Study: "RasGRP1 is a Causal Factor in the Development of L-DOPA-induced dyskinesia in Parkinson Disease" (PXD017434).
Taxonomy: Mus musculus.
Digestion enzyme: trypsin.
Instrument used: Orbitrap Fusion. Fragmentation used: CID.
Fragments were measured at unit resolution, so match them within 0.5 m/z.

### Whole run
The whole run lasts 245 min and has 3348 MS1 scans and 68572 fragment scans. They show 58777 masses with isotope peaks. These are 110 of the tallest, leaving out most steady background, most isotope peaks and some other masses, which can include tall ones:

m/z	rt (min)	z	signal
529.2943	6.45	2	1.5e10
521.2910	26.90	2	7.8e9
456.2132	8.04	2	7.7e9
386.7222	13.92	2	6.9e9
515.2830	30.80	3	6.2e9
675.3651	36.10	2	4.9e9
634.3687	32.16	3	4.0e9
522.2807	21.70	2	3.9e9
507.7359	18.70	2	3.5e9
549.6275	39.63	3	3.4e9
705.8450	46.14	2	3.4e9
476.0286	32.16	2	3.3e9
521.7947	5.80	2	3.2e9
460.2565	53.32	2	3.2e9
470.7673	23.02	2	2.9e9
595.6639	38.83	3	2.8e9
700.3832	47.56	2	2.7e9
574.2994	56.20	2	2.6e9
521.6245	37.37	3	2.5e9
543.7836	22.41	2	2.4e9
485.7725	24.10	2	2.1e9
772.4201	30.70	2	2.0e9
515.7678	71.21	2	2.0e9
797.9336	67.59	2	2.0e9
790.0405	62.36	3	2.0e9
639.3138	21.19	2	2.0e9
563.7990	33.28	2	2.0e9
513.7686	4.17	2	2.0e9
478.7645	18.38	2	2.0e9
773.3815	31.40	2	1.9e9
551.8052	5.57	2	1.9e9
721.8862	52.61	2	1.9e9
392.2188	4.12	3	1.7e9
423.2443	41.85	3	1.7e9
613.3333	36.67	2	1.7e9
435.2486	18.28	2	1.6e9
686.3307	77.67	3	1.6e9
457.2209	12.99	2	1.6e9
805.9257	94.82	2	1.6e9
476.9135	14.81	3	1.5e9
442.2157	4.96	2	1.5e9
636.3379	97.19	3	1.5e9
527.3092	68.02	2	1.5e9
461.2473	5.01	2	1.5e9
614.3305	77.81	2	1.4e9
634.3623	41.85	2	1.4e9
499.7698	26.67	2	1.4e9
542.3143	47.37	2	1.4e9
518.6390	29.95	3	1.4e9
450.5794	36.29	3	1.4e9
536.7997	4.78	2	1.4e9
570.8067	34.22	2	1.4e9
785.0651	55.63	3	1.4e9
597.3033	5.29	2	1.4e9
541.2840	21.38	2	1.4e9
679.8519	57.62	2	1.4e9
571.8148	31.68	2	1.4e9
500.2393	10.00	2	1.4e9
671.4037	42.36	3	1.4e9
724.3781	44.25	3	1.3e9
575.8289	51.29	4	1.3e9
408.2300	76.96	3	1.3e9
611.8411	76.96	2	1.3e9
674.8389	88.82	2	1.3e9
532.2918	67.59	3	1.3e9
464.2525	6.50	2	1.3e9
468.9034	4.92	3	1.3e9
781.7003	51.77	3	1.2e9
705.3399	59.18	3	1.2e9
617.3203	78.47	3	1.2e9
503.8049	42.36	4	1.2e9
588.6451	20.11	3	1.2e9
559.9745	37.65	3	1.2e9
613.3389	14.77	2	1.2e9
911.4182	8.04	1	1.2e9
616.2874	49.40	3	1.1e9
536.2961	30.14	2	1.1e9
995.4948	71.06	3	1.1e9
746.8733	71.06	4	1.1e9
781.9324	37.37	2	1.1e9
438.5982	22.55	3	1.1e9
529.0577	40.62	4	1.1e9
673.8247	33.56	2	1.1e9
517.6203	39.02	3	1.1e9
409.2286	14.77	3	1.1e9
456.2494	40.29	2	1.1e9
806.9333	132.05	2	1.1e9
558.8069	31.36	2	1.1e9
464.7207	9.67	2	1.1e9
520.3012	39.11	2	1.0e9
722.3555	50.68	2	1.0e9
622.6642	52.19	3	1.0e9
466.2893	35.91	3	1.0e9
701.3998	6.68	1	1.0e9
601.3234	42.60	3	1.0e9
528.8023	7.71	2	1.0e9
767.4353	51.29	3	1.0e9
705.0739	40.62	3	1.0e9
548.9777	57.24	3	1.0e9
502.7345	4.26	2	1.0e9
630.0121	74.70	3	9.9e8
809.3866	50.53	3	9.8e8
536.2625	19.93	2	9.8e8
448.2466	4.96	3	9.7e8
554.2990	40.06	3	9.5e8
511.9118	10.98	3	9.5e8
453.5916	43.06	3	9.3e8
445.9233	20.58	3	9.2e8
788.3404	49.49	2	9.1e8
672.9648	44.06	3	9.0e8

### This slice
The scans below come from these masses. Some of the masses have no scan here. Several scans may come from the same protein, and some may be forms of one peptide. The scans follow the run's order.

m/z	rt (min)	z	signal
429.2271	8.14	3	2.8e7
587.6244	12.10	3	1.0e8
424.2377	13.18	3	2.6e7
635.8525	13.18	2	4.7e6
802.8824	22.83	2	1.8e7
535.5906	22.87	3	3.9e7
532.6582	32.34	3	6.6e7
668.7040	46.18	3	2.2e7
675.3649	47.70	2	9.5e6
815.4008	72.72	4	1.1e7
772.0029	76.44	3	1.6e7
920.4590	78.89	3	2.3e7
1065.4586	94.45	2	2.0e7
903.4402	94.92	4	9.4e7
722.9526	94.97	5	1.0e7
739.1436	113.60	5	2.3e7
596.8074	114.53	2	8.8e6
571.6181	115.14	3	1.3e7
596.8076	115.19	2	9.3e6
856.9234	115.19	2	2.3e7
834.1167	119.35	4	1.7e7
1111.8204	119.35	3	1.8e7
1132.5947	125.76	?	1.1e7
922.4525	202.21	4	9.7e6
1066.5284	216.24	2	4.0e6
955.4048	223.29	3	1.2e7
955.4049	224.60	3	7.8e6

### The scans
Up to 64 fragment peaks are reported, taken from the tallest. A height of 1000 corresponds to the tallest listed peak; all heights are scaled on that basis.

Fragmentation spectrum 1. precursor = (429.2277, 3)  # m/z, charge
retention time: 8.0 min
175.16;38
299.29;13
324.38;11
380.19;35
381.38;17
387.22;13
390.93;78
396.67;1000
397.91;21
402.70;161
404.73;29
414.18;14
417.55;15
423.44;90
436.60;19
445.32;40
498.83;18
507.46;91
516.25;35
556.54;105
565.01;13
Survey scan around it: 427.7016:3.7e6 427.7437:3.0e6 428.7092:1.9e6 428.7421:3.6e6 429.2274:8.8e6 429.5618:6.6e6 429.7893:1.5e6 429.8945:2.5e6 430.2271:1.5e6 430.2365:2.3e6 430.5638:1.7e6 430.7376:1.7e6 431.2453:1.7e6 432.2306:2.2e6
Ranking: no reliable match

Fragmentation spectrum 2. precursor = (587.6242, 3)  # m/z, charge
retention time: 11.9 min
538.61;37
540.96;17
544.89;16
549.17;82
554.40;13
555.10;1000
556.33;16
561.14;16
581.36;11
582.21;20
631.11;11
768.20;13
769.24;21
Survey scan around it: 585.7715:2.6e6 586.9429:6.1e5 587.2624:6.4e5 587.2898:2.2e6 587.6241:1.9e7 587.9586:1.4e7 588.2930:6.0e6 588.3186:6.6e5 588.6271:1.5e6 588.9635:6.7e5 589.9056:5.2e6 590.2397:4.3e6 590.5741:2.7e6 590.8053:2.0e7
Ranking:
1) (tmt)-RDK(tmt)SEEES(ph)SR	very weak
2) (tmt)-RDK(tmt)SEEESS(ph)R	very weak
3) (tmt)-RDK(tmt)S(ph)EEESSR	very weak
Marked peaks (top candidate): 555.10 -> prec-H3PO4^3

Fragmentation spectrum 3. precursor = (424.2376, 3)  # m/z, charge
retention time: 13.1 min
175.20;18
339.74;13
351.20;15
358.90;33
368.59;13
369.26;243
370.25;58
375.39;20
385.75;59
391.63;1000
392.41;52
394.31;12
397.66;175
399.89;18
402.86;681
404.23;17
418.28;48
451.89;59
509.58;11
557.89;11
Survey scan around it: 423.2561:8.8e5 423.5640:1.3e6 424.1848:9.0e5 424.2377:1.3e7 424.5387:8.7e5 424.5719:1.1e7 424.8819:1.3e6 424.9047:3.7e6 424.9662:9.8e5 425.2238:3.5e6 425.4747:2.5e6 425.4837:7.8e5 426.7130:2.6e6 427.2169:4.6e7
Ranking:
1) (tmt)-HVVRT(ph)PPR	very strong
Marked peaks: 369.26 -> y3, 402.86 -> b5-H3PO4^2, 391.63 -> prec-H3PO4^3, 418.28 -> prec-H2O^3, 370.25 -> y3 M+1

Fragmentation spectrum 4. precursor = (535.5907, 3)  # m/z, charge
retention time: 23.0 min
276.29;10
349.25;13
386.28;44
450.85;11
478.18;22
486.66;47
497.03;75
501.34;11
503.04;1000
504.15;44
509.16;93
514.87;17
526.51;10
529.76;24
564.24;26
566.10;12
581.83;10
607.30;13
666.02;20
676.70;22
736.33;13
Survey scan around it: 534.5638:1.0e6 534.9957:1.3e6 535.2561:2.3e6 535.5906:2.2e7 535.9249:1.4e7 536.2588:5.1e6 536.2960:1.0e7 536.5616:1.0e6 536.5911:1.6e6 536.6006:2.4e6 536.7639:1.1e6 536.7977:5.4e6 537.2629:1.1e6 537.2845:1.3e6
Ranking:
1) (tmt)-DK(tmt)S(ph)EEESSR	very strong
Marked peaks: 478.18 -> y4, 607.30 -> y5, 736.33 -> y6, 564.24 -> b5^2, 386.28 -> b3-H3PO4^2, 503.04 -> prec-H3PO4^3, 529.76 -> prec-H2O^3

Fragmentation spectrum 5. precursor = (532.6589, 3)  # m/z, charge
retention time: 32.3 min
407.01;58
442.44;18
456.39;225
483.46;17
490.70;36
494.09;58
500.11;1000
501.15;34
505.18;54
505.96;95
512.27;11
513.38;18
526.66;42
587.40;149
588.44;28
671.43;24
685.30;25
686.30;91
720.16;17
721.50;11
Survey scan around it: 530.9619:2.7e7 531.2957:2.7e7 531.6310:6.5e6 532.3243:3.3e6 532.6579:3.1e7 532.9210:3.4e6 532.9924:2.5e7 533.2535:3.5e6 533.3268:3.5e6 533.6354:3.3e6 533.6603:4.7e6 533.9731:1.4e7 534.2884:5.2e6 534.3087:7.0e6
Ranking: no confident match

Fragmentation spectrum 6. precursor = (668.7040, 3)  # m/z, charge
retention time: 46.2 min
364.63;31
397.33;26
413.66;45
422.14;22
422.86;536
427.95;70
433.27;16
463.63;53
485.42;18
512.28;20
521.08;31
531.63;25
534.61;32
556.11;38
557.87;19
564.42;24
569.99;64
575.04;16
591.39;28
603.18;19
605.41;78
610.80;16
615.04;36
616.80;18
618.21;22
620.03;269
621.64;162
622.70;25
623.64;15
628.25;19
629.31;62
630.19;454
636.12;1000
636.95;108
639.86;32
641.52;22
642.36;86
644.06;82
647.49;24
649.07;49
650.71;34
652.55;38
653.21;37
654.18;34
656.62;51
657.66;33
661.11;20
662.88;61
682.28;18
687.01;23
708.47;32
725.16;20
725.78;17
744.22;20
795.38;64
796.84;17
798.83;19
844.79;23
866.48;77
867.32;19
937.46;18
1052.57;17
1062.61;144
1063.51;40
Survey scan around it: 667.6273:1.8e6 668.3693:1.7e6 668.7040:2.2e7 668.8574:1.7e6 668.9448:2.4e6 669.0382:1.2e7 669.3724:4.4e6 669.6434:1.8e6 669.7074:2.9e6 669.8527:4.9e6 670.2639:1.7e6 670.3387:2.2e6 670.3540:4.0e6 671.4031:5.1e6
Ranking:
1) (tmt)-SK(tmt)TS(ph)PVASGSTSK(tmt)	moderate
2) (tmt)-S(ph)K(tmt)TSPVASGSTSK(tmt)	very weak
3) (tmt)-SK(tmt)T(ph)SPVASGSTSK(tmt)	very weak
Marked peaks (top candidate): 564.42 -> y3, 708.47 -> y5, 866.48 -> y7, 1062.61 -> y9, 569.99 -> b6^2, 605.41 -> b7^2, 649.07 -> b8^2, 422.86 -> b4-H3PO4^2, 521.08 -> b6-H3PO4^2, 636.12 -> prec-H3PO4^3, 867.32 -> y7 M+1, 1063.51 -> y9 M+1

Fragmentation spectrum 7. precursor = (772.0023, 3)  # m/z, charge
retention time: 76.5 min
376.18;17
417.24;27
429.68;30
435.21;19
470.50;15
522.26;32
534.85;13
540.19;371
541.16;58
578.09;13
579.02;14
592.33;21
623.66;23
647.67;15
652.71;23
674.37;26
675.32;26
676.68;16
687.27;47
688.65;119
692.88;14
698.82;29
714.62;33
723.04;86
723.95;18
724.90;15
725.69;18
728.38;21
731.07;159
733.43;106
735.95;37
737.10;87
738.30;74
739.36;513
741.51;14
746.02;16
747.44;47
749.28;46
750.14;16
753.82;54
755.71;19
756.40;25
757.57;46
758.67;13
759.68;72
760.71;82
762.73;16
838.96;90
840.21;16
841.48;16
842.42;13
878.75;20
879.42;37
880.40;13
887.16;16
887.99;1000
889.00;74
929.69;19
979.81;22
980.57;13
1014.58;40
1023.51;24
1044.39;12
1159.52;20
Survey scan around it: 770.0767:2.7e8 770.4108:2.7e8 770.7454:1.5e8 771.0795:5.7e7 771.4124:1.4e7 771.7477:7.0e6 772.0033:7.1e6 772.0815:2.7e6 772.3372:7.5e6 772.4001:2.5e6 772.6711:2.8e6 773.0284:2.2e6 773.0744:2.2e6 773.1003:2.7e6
Ranking:
1) (tmt)-SMGS(ph)QEDDSGNK(tmt)PSSYS	weak
2) (tmt)-SMGSQEDDS(ph)GNK(tmt)PSSYS	very weak
3) (tmt)-S(ph)MGSQEDDSGNK(tmt)PSSYS	very weak
Marked peaks (top candidate): 540.19 -> y5, 1159.52 -> b8, 623.66 -> b9^2, 887.99 -> b12^2, 1023.51 -> b15^2, 522.26 -> y5-H2O, 838.96 -> b12-H3PO4^2, 739.36 -> prec-H3PO4^3, 541.16 -> y5 M+1

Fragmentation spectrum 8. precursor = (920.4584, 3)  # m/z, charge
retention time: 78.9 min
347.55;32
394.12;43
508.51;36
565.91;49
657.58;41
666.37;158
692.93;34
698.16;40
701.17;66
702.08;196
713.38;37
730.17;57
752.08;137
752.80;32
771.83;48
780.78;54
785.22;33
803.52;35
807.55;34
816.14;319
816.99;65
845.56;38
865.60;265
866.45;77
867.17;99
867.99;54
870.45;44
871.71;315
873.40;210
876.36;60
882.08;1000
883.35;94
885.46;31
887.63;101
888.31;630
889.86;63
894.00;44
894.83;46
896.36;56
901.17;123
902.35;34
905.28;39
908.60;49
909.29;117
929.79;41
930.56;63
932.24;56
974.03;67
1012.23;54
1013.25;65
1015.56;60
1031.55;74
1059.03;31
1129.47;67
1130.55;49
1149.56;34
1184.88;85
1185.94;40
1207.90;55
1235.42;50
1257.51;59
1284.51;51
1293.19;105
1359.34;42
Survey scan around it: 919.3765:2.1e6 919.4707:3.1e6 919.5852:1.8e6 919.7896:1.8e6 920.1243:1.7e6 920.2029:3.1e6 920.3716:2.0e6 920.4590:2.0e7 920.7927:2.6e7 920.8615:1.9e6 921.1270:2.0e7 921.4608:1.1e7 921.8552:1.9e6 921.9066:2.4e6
Ranking:
1) (tmt)-K(tmt)AEGATLSNATGAVESTS(ph)QAGDR	moderate
2) (tmt)-K(tmt)AEGATLSNATGAVEST(ph)SQAGDR	very weak
3) (tmt)-K(tmt)AEGATLSNATGAVES(ph)TSQAGDR	very weak
Marked peaks (top candidate): 901.17 -> y8, 1257.51 -> y12, 752.08 -> b11^2, 865.60 -> b14^2, 1293.19 -> b22^2, 883.35 -> y8-H2O, 932.24 -> y9-H3PO4, 1012.23 -> y9-H2O, 1013.25 -> y9-NH3, 909.29 -> y19-H3PO4^2, 666.37 -> y14-H3PO4^2 or b9^2, 816.14 -> b13^2 or y16^2, 887.63 -> prec-H3PO4^3, 902.35 -> y8 M+1

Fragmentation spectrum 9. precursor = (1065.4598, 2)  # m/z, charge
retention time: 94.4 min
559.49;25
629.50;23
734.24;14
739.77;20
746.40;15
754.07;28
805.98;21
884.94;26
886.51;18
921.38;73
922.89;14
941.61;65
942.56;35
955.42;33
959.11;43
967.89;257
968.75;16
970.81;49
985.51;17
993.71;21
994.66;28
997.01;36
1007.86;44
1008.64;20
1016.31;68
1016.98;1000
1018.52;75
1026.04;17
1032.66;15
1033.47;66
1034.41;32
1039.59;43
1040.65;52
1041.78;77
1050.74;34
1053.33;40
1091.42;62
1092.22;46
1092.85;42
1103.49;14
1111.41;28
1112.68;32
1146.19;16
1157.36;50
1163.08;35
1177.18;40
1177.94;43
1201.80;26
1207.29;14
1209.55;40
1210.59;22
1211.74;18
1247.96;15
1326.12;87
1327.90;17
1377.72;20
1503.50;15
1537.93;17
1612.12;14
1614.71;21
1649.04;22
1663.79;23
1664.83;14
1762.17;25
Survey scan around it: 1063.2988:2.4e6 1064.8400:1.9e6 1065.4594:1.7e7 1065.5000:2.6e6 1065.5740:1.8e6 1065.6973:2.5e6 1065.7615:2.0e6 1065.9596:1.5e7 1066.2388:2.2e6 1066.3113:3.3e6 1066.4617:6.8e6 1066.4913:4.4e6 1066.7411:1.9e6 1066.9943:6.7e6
Ranking: none found

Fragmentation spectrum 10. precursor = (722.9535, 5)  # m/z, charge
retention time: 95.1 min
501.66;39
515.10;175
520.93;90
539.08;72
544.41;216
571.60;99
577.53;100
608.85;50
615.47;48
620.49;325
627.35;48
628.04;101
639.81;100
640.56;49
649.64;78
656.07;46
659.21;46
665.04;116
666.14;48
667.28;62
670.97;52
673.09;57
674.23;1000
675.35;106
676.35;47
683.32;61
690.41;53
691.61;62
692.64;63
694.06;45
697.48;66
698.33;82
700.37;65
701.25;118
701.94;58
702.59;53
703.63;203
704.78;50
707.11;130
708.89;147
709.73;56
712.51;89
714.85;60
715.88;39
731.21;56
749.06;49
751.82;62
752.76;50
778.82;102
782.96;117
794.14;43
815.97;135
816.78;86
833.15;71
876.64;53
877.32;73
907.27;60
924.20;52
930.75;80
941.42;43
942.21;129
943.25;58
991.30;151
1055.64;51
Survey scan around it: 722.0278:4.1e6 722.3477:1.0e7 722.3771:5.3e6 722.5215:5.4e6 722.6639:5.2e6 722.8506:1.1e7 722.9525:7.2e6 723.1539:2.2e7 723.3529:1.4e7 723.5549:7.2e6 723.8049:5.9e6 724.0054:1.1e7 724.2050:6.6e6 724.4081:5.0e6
Ranking:
1) (tmt)-K(tmt)AEGATLSNATGAVESTSQAGDRGSVSSY(ph)DR	weak
2) (tmt)-K(tmt)AEGATLSNATGAVESTSQAGDRGS(ph)VSSYDR	very weak
3) (tmt)-K(tmt)AEGATLSNATGAVESTSQAGDRGSVSS(ph)YDR	very weak
4) (tmt)-K(tmt)AEGATLSNATGAVESTSQAGDRGSVS(ph)SYDR	very weak
Marked peaks (top candidate): 620.49 -> y4, 707.11 -> y5, 639.81 -> y11^2, 782.96 -> y14^2, 628.04 -> y17^3, 991.30 -> y18^2, 942.21 -> y28^3, 815.97 -> b13^2, 515.10 -> y3-H2O

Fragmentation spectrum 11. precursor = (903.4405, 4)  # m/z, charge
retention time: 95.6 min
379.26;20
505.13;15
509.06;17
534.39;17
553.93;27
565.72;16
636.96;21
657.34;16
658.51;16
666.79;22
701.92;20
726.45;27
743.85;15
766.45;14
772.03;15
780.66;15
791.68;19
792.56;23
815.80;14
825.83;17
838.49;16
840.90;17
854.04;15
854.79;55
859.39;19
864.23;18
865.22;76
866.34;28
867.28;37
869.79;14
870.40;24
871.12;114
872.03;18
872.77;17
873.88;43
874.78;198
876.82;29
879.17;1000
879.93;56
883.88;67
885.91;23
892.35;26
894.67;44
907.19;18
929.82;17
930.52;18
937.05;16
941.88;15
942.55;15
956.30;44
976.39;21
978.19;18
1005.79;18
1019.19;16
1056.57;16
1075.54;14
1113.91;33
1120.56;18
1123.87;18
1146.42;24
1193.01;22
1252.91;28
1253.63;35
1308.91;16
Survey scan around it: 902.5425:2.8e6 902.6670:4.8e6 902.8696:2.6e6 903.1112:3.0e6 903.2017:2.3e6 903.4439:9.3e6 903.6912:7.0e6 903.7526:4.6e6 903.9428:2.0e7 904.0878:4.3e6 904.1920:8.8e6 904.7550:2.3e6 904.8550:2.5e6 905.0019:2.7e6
Ranking:
1) (tmt)-K(tmt)AEGATLSNATGAVES(ph)TSQAGDRGSVSSYDR	very weak
2) (tmt)-K(tmt)AEGATLSNATGAVESTS(ph)QAGDRGSVSSYDR	very weak
3) (tmt)-K(tmt)AEGATLSNATGAVESTSQAGDRGS(ph)VSSYDR	very weak
4) (tmt)-K(tmt)AEGATLSNATGAVEST(ph)SQAGDRGSVSSYDR	very weak
Marked peaks (top candidate): 726.45 -> y6, 870.40 -> y8, 876.82 -> y16^2, 892.35 -> y17-H3PO4^2, 879.17 -> prec-H3PO4^4

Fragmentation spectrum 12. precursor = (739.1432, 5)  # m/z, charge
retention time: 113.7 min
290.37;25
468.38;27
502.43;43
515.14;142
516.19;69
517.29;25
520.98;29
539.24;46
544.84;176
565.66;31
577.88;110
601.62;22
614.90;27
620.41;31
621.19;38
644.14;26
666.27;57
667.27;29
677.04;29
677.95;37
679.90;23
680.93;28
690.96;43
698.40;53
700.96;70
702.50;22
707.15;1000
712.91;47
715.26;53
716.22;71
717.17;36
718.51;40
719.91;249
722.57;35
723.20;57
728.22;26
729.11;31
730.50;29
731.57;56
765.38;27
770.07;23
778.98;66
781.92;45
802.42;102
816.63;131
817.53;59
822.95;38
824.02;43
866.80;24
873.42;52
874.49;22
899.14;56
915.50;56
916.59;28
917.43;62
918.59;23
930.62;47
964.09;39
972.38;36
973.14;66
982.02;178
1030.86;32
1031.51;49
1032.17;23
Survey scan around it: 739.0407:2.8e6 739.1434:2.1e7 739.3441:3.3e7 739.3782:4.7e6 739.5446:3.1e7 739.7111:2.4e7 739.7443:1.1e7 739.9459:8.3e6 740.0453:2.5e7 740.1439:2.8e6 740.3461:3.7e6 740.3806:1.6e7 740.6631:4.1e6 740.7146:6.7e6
Ranking:
1) (tmt)-K(tmt)AEGATLSN(deam)ATGAVESTSQAGDRGS(ph)VSS(ph)YDR	moderate
Marked peaks: 707.15 -> y5, 973.14 -> y7, 915.50 -> b5, 816.63 -> b13^2, 544.84 -> y9-H3PO4^2, 719.91 -> prec-H3PO4^5, 916.59 -> b5 M+1

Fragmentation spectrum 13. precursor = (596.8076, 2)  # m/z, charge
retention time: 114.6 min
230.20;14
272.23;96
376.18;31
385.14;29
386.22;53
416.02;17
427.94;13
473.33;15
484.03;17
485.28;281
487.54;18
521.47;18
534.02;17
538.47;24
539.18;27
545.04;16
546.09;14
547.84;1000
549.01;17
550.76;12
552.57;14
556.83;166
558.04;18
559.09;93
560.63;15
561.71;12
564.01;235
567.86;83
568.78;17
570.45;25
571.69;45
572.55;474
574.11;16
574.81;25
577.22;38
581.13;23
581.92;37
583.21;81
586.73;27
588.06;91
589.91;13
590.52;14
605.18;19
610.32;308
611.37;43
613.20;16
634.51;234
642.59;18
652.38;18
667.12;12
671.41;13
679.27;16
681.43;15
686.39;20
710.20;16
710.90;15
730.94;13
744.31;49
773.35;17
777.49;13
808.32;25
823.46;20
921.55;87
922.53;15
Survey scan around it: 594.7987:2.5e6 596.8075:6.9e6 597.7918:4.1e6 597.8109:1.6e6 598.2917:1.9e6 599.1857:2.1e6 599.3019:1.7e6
Ranking:
1) (tmt)-WS(ph)PQIPR	very strong
Marked peaks: 272.23 -> y2, 385.14 -> y3, 610.32 -> y5, 583.21 -> b2, 808.32 -> b4, 921.55 -> b5, 485.28 -> b2-H3PO4, 823.46 -> b5-H3PO4, 547.84 -> prec-H3PO4^2, 588.06 -> prec-H2O^2, 611.37 -> y5 M+1, 922.53 -> b5 M+1

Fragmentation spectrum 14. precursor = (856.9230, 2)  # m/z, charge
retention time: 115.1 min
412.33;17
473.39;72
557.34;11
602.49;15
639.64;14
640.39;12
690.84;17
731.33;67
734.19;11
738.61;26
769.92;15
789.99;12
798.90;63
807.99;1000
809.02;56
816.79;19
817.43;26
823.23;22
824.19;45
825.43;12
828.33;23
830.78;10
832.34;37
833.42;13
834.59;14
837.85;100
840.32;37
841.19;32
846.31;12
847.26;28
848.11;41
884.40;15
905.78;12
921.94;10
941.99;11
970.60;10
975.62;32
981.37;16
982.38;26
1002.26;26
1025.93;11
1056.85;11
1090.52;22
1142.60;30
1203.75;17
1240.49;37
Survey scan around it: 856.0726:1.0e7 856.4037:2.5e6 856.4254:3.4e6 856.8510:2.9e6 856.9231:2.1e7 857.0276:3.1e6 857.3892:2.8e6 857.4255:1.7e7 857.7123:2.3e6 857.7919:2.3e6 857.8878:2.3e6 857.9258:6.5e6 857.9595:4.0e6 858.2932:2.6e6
Ranking:
1) (tmt)-LS(ph)LDEDEEPK(tmt)	very strong
Marked peaks: 473.39 -> y2, 731.33 -> y4, 975.62 -> y6, 1090.52 -> y7, 738.61 -> b4, 982.38 -> b6, 1240.49 -> b8, 828.33 -> y5-H2O, 412.33 -> b2-H3PO4, 640.39 -> b4-H3PO4, 884.40 -> b6-H3PO4, 1142.60 -> b8-H3PO4, 807.99 -> prec-H3PO4^2, 848.11 -> prec-H2O^2

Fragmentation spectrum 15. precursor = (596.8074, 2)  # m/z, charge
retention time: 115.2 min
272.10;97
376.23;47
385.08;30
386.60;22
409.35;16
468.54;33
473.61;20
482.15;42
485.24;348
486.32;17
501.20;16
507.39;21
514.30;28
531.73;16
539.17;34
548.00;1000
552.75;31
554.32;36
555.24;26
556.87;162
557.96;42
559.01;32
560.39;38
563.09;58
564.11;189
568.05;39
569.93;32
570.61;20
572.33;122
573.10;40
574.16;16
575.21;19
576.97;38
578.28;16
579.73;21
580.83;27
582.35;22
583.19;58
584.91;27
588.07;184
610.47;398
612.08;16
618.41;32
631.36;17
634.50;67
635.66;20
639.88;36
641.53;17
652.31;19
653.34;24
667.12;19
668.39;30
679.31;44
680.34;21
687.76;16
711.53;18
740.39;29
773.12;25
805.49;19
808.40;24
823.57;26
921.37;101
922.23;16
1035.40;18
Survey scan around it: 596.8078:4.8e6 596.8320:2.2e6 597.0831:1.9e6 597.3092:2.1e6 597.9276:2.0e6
Same precursor as scan 13. The peaks in common include that scan's b2, b4, b5, y2, y3 and y5.
Ranking:
1) (tmt)-WS(ph)PQIPR	strong
Marked peaks: 272.10 -> y2, 385.08 -> y3, 610.47 -> y5, 583.19 -> b2, 808.40 -> b4, 921.37 -> b5, 679.31 -> y6-H3PO4, 485.24 -> b2-H3PO4, 582.35 -> b3-H3PO4, 823.57 -> b5-H3PO4, 548.00 -> prec-H3PO4^2, 588.07 -> prec-H2O^2, 486.32 -> b2-H3PO4 M+1, 922.23 -> b5 M+1

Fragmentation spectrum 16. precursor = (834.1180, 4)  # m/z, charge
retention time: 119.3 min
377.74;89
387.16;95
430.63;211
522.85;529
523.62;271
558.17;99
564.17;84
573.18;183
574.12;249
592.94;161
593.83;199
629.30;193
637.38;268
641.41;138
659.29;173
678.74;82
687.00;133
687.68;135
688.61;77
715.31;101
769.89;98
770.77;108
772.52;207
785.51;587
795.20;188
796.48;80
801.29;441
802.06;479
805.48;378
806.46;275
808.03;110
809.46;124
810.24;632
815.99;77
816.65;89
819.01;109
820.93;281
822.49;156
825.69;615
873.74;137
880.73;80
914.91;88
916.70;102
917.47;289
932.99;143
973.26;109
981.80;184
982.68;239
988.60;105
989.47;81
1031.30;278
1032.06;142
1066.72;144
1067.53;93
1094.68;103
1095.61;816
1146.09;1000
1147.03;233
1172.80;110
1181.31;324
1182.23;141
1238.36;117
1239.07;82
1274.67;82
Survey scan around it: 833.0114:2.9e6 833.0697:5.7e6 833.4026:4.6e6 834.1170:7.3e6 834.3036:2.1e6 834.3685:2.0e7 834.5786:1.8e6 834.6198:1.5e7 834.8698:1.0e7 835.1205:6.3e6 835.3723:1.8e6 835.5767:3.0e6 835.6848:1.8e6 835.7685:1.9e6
Ranking:
1) (tmt)-AEGATLSNATGAVESTSQAGDRGS(ph)VSS(ph)YDR	very weak
2) (tmt)-AEGATLSNATGAVESTSQAGDRGSVS(ph)S(ph)YDR	very weak
3) (tmt)-AEGATLSNATGAVESTSQAGDRGS(ph)VS(ph)SYDR	very weak
4) (tmt)-AEGATLSNATGAVESTSQAGDRGS(ph)VSSY(ph)DR	very weak
Marked peaks (top candidate): 873.74 -> y15^2, 981.80 -> y17^2, 1031.30 -> y18^2, 1066.72 -> y19^2, 1238.36 -> y23^2, 772.52 -> b6, 795.20 -> b15^2, 430.63 -> b2 or b7^2, 1181.31 -> y22^2 or b23^2

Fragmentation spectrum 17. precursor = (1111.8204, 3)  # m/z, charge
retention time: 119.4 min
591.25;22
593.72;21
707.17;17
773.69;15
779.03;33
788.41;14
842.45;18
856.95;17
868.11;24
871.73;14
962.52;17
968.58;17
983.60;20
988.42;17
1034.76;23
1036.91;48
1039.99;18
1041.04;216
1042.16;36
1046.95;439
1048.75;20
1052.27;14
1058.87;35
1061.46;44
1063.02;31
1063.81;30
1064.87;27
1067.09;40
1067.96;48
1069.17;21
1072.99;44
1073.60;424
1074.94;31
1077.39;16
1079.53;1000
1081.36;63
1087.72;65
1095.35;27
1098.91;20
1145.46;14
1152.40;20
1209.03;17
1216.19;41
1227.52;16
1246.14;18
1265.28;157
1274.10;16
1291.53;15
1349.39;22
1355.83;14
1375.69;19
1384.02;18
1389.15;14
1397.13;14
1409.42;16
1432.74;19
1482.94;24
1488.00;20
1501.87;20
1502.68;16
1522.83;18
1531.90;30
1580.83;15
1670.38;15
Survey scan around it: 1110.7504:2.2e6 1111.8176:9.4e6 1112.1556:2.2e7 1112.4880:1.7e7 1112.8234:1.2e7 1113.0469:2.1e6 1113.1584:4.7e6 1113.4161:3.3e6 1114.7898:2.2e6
Ranking:
1) (tmt)-AEGATLSNATGAVESTSQAGDRGS(ph)VS(ph)SYDR	very weak
2) (tmt)-AEGATLSNATGAVESTSQAGDRGS(ph)VSS(ph)YDR	very weak
3) (tmt)-AEGATLSNATGAVESTSQAGDRGS(ph)VSSY(ph)DR	very weak
4) (tmt)-AEGATLSNATGAVESTSQAGDRGSVS(ph)S(ph)YDR	very weak
Marked peaks (top candidate): 593.72 -> y9^2, 868.11 -> y16-H3PO4^2, 1265.28 -> b25-H3PO4^2, 1079.53 -> prec-H3PO4^3

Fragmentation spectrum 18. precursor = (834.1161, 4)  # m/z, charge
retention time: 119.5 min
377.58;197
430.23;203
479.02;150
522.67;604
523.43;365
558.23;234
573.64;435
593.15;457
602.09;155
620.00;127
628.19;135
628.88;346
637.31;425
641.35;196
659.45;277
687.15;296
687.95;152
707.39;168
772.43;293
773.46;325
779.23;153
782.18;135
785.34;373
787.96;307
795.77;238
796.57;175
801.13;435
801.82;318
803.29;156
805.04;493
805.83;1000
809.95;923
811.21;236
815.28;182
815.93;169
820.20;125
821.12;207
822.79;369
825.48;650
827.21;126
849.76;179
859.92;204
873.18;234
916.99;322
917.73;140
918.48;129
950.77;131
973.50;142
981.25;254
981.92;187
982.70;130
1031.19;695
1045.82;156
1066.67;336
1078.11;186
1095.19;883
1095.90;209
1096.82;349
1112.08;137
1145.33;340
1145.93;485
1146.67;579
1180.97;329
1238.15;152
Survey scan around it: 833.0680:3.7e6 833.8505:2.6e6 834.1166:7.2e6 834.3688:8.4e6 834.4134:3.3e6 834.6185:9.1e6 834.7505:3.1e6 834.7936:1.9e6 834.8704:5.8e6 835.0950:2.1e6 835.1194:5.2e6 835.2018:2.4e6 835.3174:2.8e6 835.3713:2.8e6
Ranking:
1) (tmt)-AEGATLSNATGAVESTSQAGDRGS(ph)VSSY(ph)DR	very weak
2) (tmt)-AEGATLSNATGAVESTSQAGDRGS(ph)VSS(ph)YDR	very weak
3) (tmt)-AEGATLSNATGAVESTS(ph)QAGDRGSVSS(ph)YDR	very weak
4) (tmt)-AEGATLSNATGAVESTS(ph)QAGDRGSVS(ph)SYDR	very weak
Marked peaks (top candidate): 620.00 -> y4, 805.83 -> y6, 779.23 -> y13^2, 822.79 -> y14^2, 873.18 -> y15^2, 916.99 -> y16^2, 981.25 -> y17^2, 1031.19 -> y18^2, 1066.67 -> y19^2, 1095.19 -> y20^2, 1145.93 -> y21^2, 1238.15 -> y23^2, 825.48 -> y23^3, 558.23 -> b4, 772.43 -> b6, 973.50 -> b8, 1045.82 -> y20-H3PO4^2, 430.23 -> b2 or b7^2, 1180.97 -> y22^2 or b23^2, 809.95 -> prec-H3PO4^4

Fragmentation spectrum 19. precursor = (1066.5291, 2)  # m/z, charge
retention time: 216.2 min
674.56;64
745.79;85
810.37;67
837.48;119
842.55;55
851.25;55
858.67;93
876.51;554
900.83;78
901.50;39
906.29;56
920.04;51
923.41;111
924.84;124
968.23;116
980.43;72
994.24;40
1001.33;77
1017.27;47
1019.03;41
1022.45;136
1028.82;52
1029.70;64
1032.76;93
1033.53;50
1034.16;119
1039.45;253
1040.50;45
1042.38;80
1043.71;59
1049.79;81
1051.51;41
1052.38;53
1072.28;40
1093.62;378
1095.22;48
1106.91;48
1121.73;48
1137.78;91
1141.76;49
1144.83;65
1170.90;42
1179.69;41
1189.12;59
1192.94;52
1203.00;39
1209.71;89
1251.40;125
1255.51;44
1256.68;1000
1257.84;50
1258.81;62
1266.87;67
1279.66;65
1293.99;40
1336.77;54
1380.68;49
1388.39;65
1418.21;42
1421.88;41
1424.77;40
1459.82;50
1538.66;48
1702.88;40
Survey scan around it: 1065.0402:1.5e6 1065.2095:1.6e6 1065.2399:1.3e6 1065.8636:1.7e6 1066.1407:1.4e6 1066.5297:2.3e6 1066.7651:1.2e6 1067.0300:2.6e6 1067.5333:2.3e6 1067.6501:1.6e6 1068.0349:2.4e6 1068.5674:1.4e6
Ranking:
1) (tmt)-LDS(ph)GQLGLYPANYVEAI	very strong
Marked peaks: 876.51 -> y8, 1039.45 -> y9, 1209.71 -> y11, 810.37 -> b5, 923.41 -> b6, 980.43 -> b7, 1093.62 -> b8, 1256.68 -> b9, 1424.77 -> b11, 1538.66 -> b12, 1022.45 -> y9-NH3, 1336.77 -> b10-NH3, 1702.88 -> b14-H3PO4, 1040.50 -> y9 M+1, 1257.84 -> b9 M+1

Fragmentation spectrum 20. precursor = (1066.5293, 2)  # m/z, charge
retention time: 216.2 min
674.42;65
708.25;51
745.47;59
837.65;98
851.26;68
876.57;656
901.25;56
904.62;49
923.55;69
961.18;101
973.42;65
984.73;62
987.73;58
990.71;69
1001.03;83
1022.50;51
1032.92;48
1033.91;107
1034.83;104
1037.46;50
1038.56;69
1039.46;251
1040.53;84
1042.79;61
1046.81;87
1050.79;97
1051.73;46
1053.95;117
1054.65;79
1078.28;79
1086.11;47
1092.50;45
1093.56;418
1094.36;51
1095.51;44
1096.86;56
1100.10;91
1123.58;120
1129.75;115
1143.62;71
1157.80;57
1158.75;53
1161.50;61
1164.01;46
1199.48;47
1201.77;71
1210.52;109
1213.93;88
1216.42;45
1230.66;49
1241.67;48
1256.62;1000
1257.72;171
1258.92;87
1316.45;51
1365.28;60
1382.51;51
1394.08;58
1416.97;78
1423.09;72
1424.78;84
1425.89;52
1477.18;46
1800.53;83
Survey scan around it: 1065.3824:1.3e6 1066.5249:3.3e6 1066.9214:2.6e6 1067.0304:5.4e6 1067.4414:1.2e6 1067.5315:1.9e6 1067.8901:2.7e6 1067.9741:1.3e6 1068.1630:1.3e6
Same precursor as scan 19 and at about the same time. The peaks in common include scan 19's b6, b8, b9, b11, y8 and y9.
Ranking:
1) (tmt)-LDS(ph)GQLGLYPANYVEAI	strong
Marked peaks: 708.25 -> y6, 876.57 -> y8, 1039.46 -> y9, 923.55 -> b6, 1093.56 -> b8, 1256.62 -> b9, 1424.78 -> b11, 1022.50 -> y9-NH3, 1040.53 -> y9 M+1, 1257.72 -> b9 M+1, 1425.89 -> b11 M+1

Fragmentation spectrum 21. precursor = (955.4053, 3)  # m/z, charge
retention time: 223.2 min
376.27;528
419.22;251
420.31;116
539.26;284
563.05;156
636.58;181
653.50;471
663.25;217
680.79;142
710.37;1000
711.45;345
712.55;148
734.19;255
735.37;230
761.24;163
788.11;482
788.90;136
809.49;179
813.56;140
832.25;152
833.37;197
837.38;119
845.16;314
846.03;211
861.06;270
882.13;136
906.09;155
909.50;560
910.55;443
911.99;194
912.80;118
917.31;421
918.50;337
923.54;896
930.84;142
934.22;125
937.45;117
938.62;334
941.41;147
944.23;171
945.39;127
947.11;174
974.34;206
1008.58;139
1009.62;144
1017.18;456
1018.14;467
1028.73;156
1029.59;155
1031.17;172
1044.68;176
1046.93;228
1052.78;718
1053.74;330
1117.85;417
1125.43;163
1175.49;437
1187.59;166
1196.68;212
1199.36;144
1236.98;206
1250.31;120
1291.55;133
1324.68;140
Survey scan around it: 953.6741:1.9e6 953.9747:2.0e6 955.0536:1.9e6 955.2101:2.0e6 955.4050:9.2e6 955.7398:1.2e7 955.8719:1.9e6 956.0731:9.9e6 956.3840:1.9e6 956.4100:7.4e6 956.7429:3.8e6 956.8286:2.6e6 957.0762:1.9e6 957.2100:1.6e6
Ranking:
1) (ac)-SGS(ph)YDEASEEITDSFWEVGNYK(tmt)	weak
2) (ac)-S(ph)GSYDEASEEITDSFWEVGNYK(tmt)	very weak
3) (ac)-SGSYDEAS(ph)EEITDSFWEVGNYK(tmt)	very weak
Marked peaks (top candidate): 376.27 -> y1, 539.26 -> y2, 653.50 -> y3, 710.37 -> y4, 809.49 -> y5, 938.62 -> y6, 563.05 -> y7^2, 788.11 -> y11^2, 1017.18 -> y15^2, 1052.78 -> y16^2, 761.24 -> b6, 832.25 -> b7, 419.22 -> b4-H3PO4, 663.25 -> b6-H3PO4, 734.19 -> b7-H3PO4, 1028.73 -> b17^2 or b18-H3PO4^2, 711.45 -> y4 M+1

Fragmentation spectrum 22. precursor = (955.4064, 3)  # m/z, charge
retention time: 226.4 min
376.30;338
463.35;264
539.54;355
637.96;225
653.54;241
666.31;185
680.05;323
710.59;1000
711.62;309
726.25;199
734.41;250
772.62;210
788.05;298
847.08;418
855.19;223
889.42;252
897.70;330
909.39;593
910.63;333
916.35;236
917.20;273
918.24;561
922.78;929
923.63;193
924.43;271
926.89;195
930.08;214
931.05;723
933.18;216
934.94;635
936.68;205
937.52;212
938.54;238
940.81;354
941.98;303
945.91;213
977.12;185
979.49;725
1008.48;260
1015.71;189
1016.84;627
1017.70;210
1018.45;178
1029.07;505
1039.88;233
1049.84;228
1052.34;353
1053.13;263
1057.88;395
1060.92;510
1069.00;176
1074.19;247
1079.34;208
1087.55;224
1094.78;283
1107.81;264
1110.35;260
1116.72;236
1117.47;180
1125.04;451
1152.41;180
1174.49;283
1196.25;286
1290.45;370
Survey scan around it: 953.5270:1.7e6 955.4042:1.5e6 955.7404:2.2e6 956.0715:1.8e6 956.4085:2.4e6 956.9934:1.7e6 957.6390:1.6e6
Ranking:
1) (ac)-SGS(ph)YDEASEEITDSFWEVGNYK(tmt)	weak
2) (ac)-S(ph)GSYDEASEEITDSFWEVGNYK(tmt)	weak
3) (ac)-SGSYDEAS(ph)EEITDSFWEVGNYK(tmt)	very weak
Marked peaks (top candidate): 376.30 -> y1, 539.54 -> y2, 653.54 -> y3, 710.59 -> y4, 938.54 -> y6, 1125.04 -> y7, 680.05 -> y9^2, 788.05 -> y11^2, 909.39 -> y13^2, 1290.45 -> b11, 1107.81 -> y7-NH3, 734.41 -> b7-H3PO4, 979.49 -> b17-H3PO4^2, 1057.88 -> b19-H3PO4^2, 1196.25 -> b21-H3PO4^2, 922.78 -> prec-H3PO4^3, 711.62 -> y4 M+1

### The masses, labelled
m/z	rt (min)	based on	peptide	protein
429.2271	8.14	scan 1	no label	-
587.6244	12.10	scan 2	(tmt)-RDK(tmt)SEEES(ph)SR (only a guess)	Iqsec1, if the peptide is right
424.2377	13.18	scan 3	(tmt)-HVVRT(ph)PPR	Ksr2
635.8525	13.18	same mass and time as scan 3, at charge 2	(tmt)-HVVRT(ph)PPR	Ksr2
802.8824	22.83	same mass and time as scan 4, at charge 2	(tmt)-DK(tmt)S(ph)EEESSR	Iqsec1
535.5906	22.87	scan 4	(tmt)-DK(tmt)S(ph)EEESSR	Iqsec1
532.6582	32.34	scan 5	no label	-
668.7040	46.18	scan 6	(tmt)-SK(tmt)TS(ph)PVASGSTSK(tmt) (site uncertain)	Cep170
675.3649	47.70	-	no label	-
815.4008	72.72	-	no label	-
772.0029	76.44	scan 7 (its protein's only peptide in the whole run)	(tmt)-SMGS(ph)QEDDSGNK(tmt)PSSYS (site uncertain)	Cops3 (rests on one peptide)
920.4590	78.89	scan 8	(tmt)-K(tmt)AEGATLSNATGAVESTS(ph)QAGDR (site uncertain)	Pacsin1
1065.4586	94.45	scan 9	no label	-
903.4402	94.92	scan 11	(tmt)-K(tmt)AEGATLSNATGAVES(ph)TSQAGDRGSVSSYDR (only a guess)	Pacsin1, if the peptide is right
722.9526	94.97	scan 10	(tmt)-K(tmt)AEGATLSNATGAVESTSQAGDRGSVSSY(ph)DR (site uncertain)	Pacsin1
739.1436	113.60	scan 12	(tmt)-K(tmt)AEGATLSN(deam)ATGAVESTSQAGDRGS(ph)VSS(ph)YDR (uncertain)	Pacsin1, if the peptide is right
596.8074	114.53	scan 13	(tmt)-WS(ph)PQIPR	Ksr2
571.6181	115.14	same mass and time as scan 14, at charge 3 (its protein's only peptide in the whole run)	(tmt)-LS(ph)LDEDEEPK(tmt)	Adgrb2 (rests on one peptide)
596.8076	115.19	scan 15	(tmt)-WS(ph)PQIPR	Ksr2
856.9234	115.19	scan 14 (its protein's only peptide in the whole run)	(tmt)-LS(ph)LDEDEEPK(tmt)	Adgrb2 (rests on one peptide)
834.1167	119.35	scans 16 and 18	(tmt)-AEGATLSNATGAVESTSQAGDRGS(ph)VSS(ph)YDR (only a guess)	Pacsin1, if the peptide is right
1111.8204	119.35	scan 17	(tmt)-AEGATLSNATGAVESTSQAGDRGS(ph)VS(ph)SYDR (only a guess)	Pacsin1, if the peptide is right
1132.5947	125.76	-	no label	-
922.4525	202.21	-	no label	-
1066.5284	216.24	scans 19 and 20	(tmt)-LDS(ph)GQLGLYPANYVEAI	Pacsin1
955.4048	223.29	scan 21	(ac)-SGS(ph)YDEASEEITDSFWEVGNYK(tmt) (site uncertain)	Pacsin1
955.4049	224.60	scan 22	(ac)-SGS(ph)YDEASEEITDSFWEVGNYK(tmt) (site uncertain)	Pacsin1

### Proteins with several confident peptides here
- Scans 3, 13 and 15: 2 peptides of Kinase suppressor of Ras 2 (Ksr2, Q3UVC0). These scans cover residues 257-264 and 399-405 of its 951 residues.
- Scans 8, 10, 19, 20, 21 and 22: 4 peptides of Protein kinase C and casein kinase substrate in neurons protein 1 (Pacsin1, Q61644). These scans cover residues 2-23, 319-349 and 425-441 of its 441 residues. Scans 11, 12, 16, 17 and 18 may belong here too.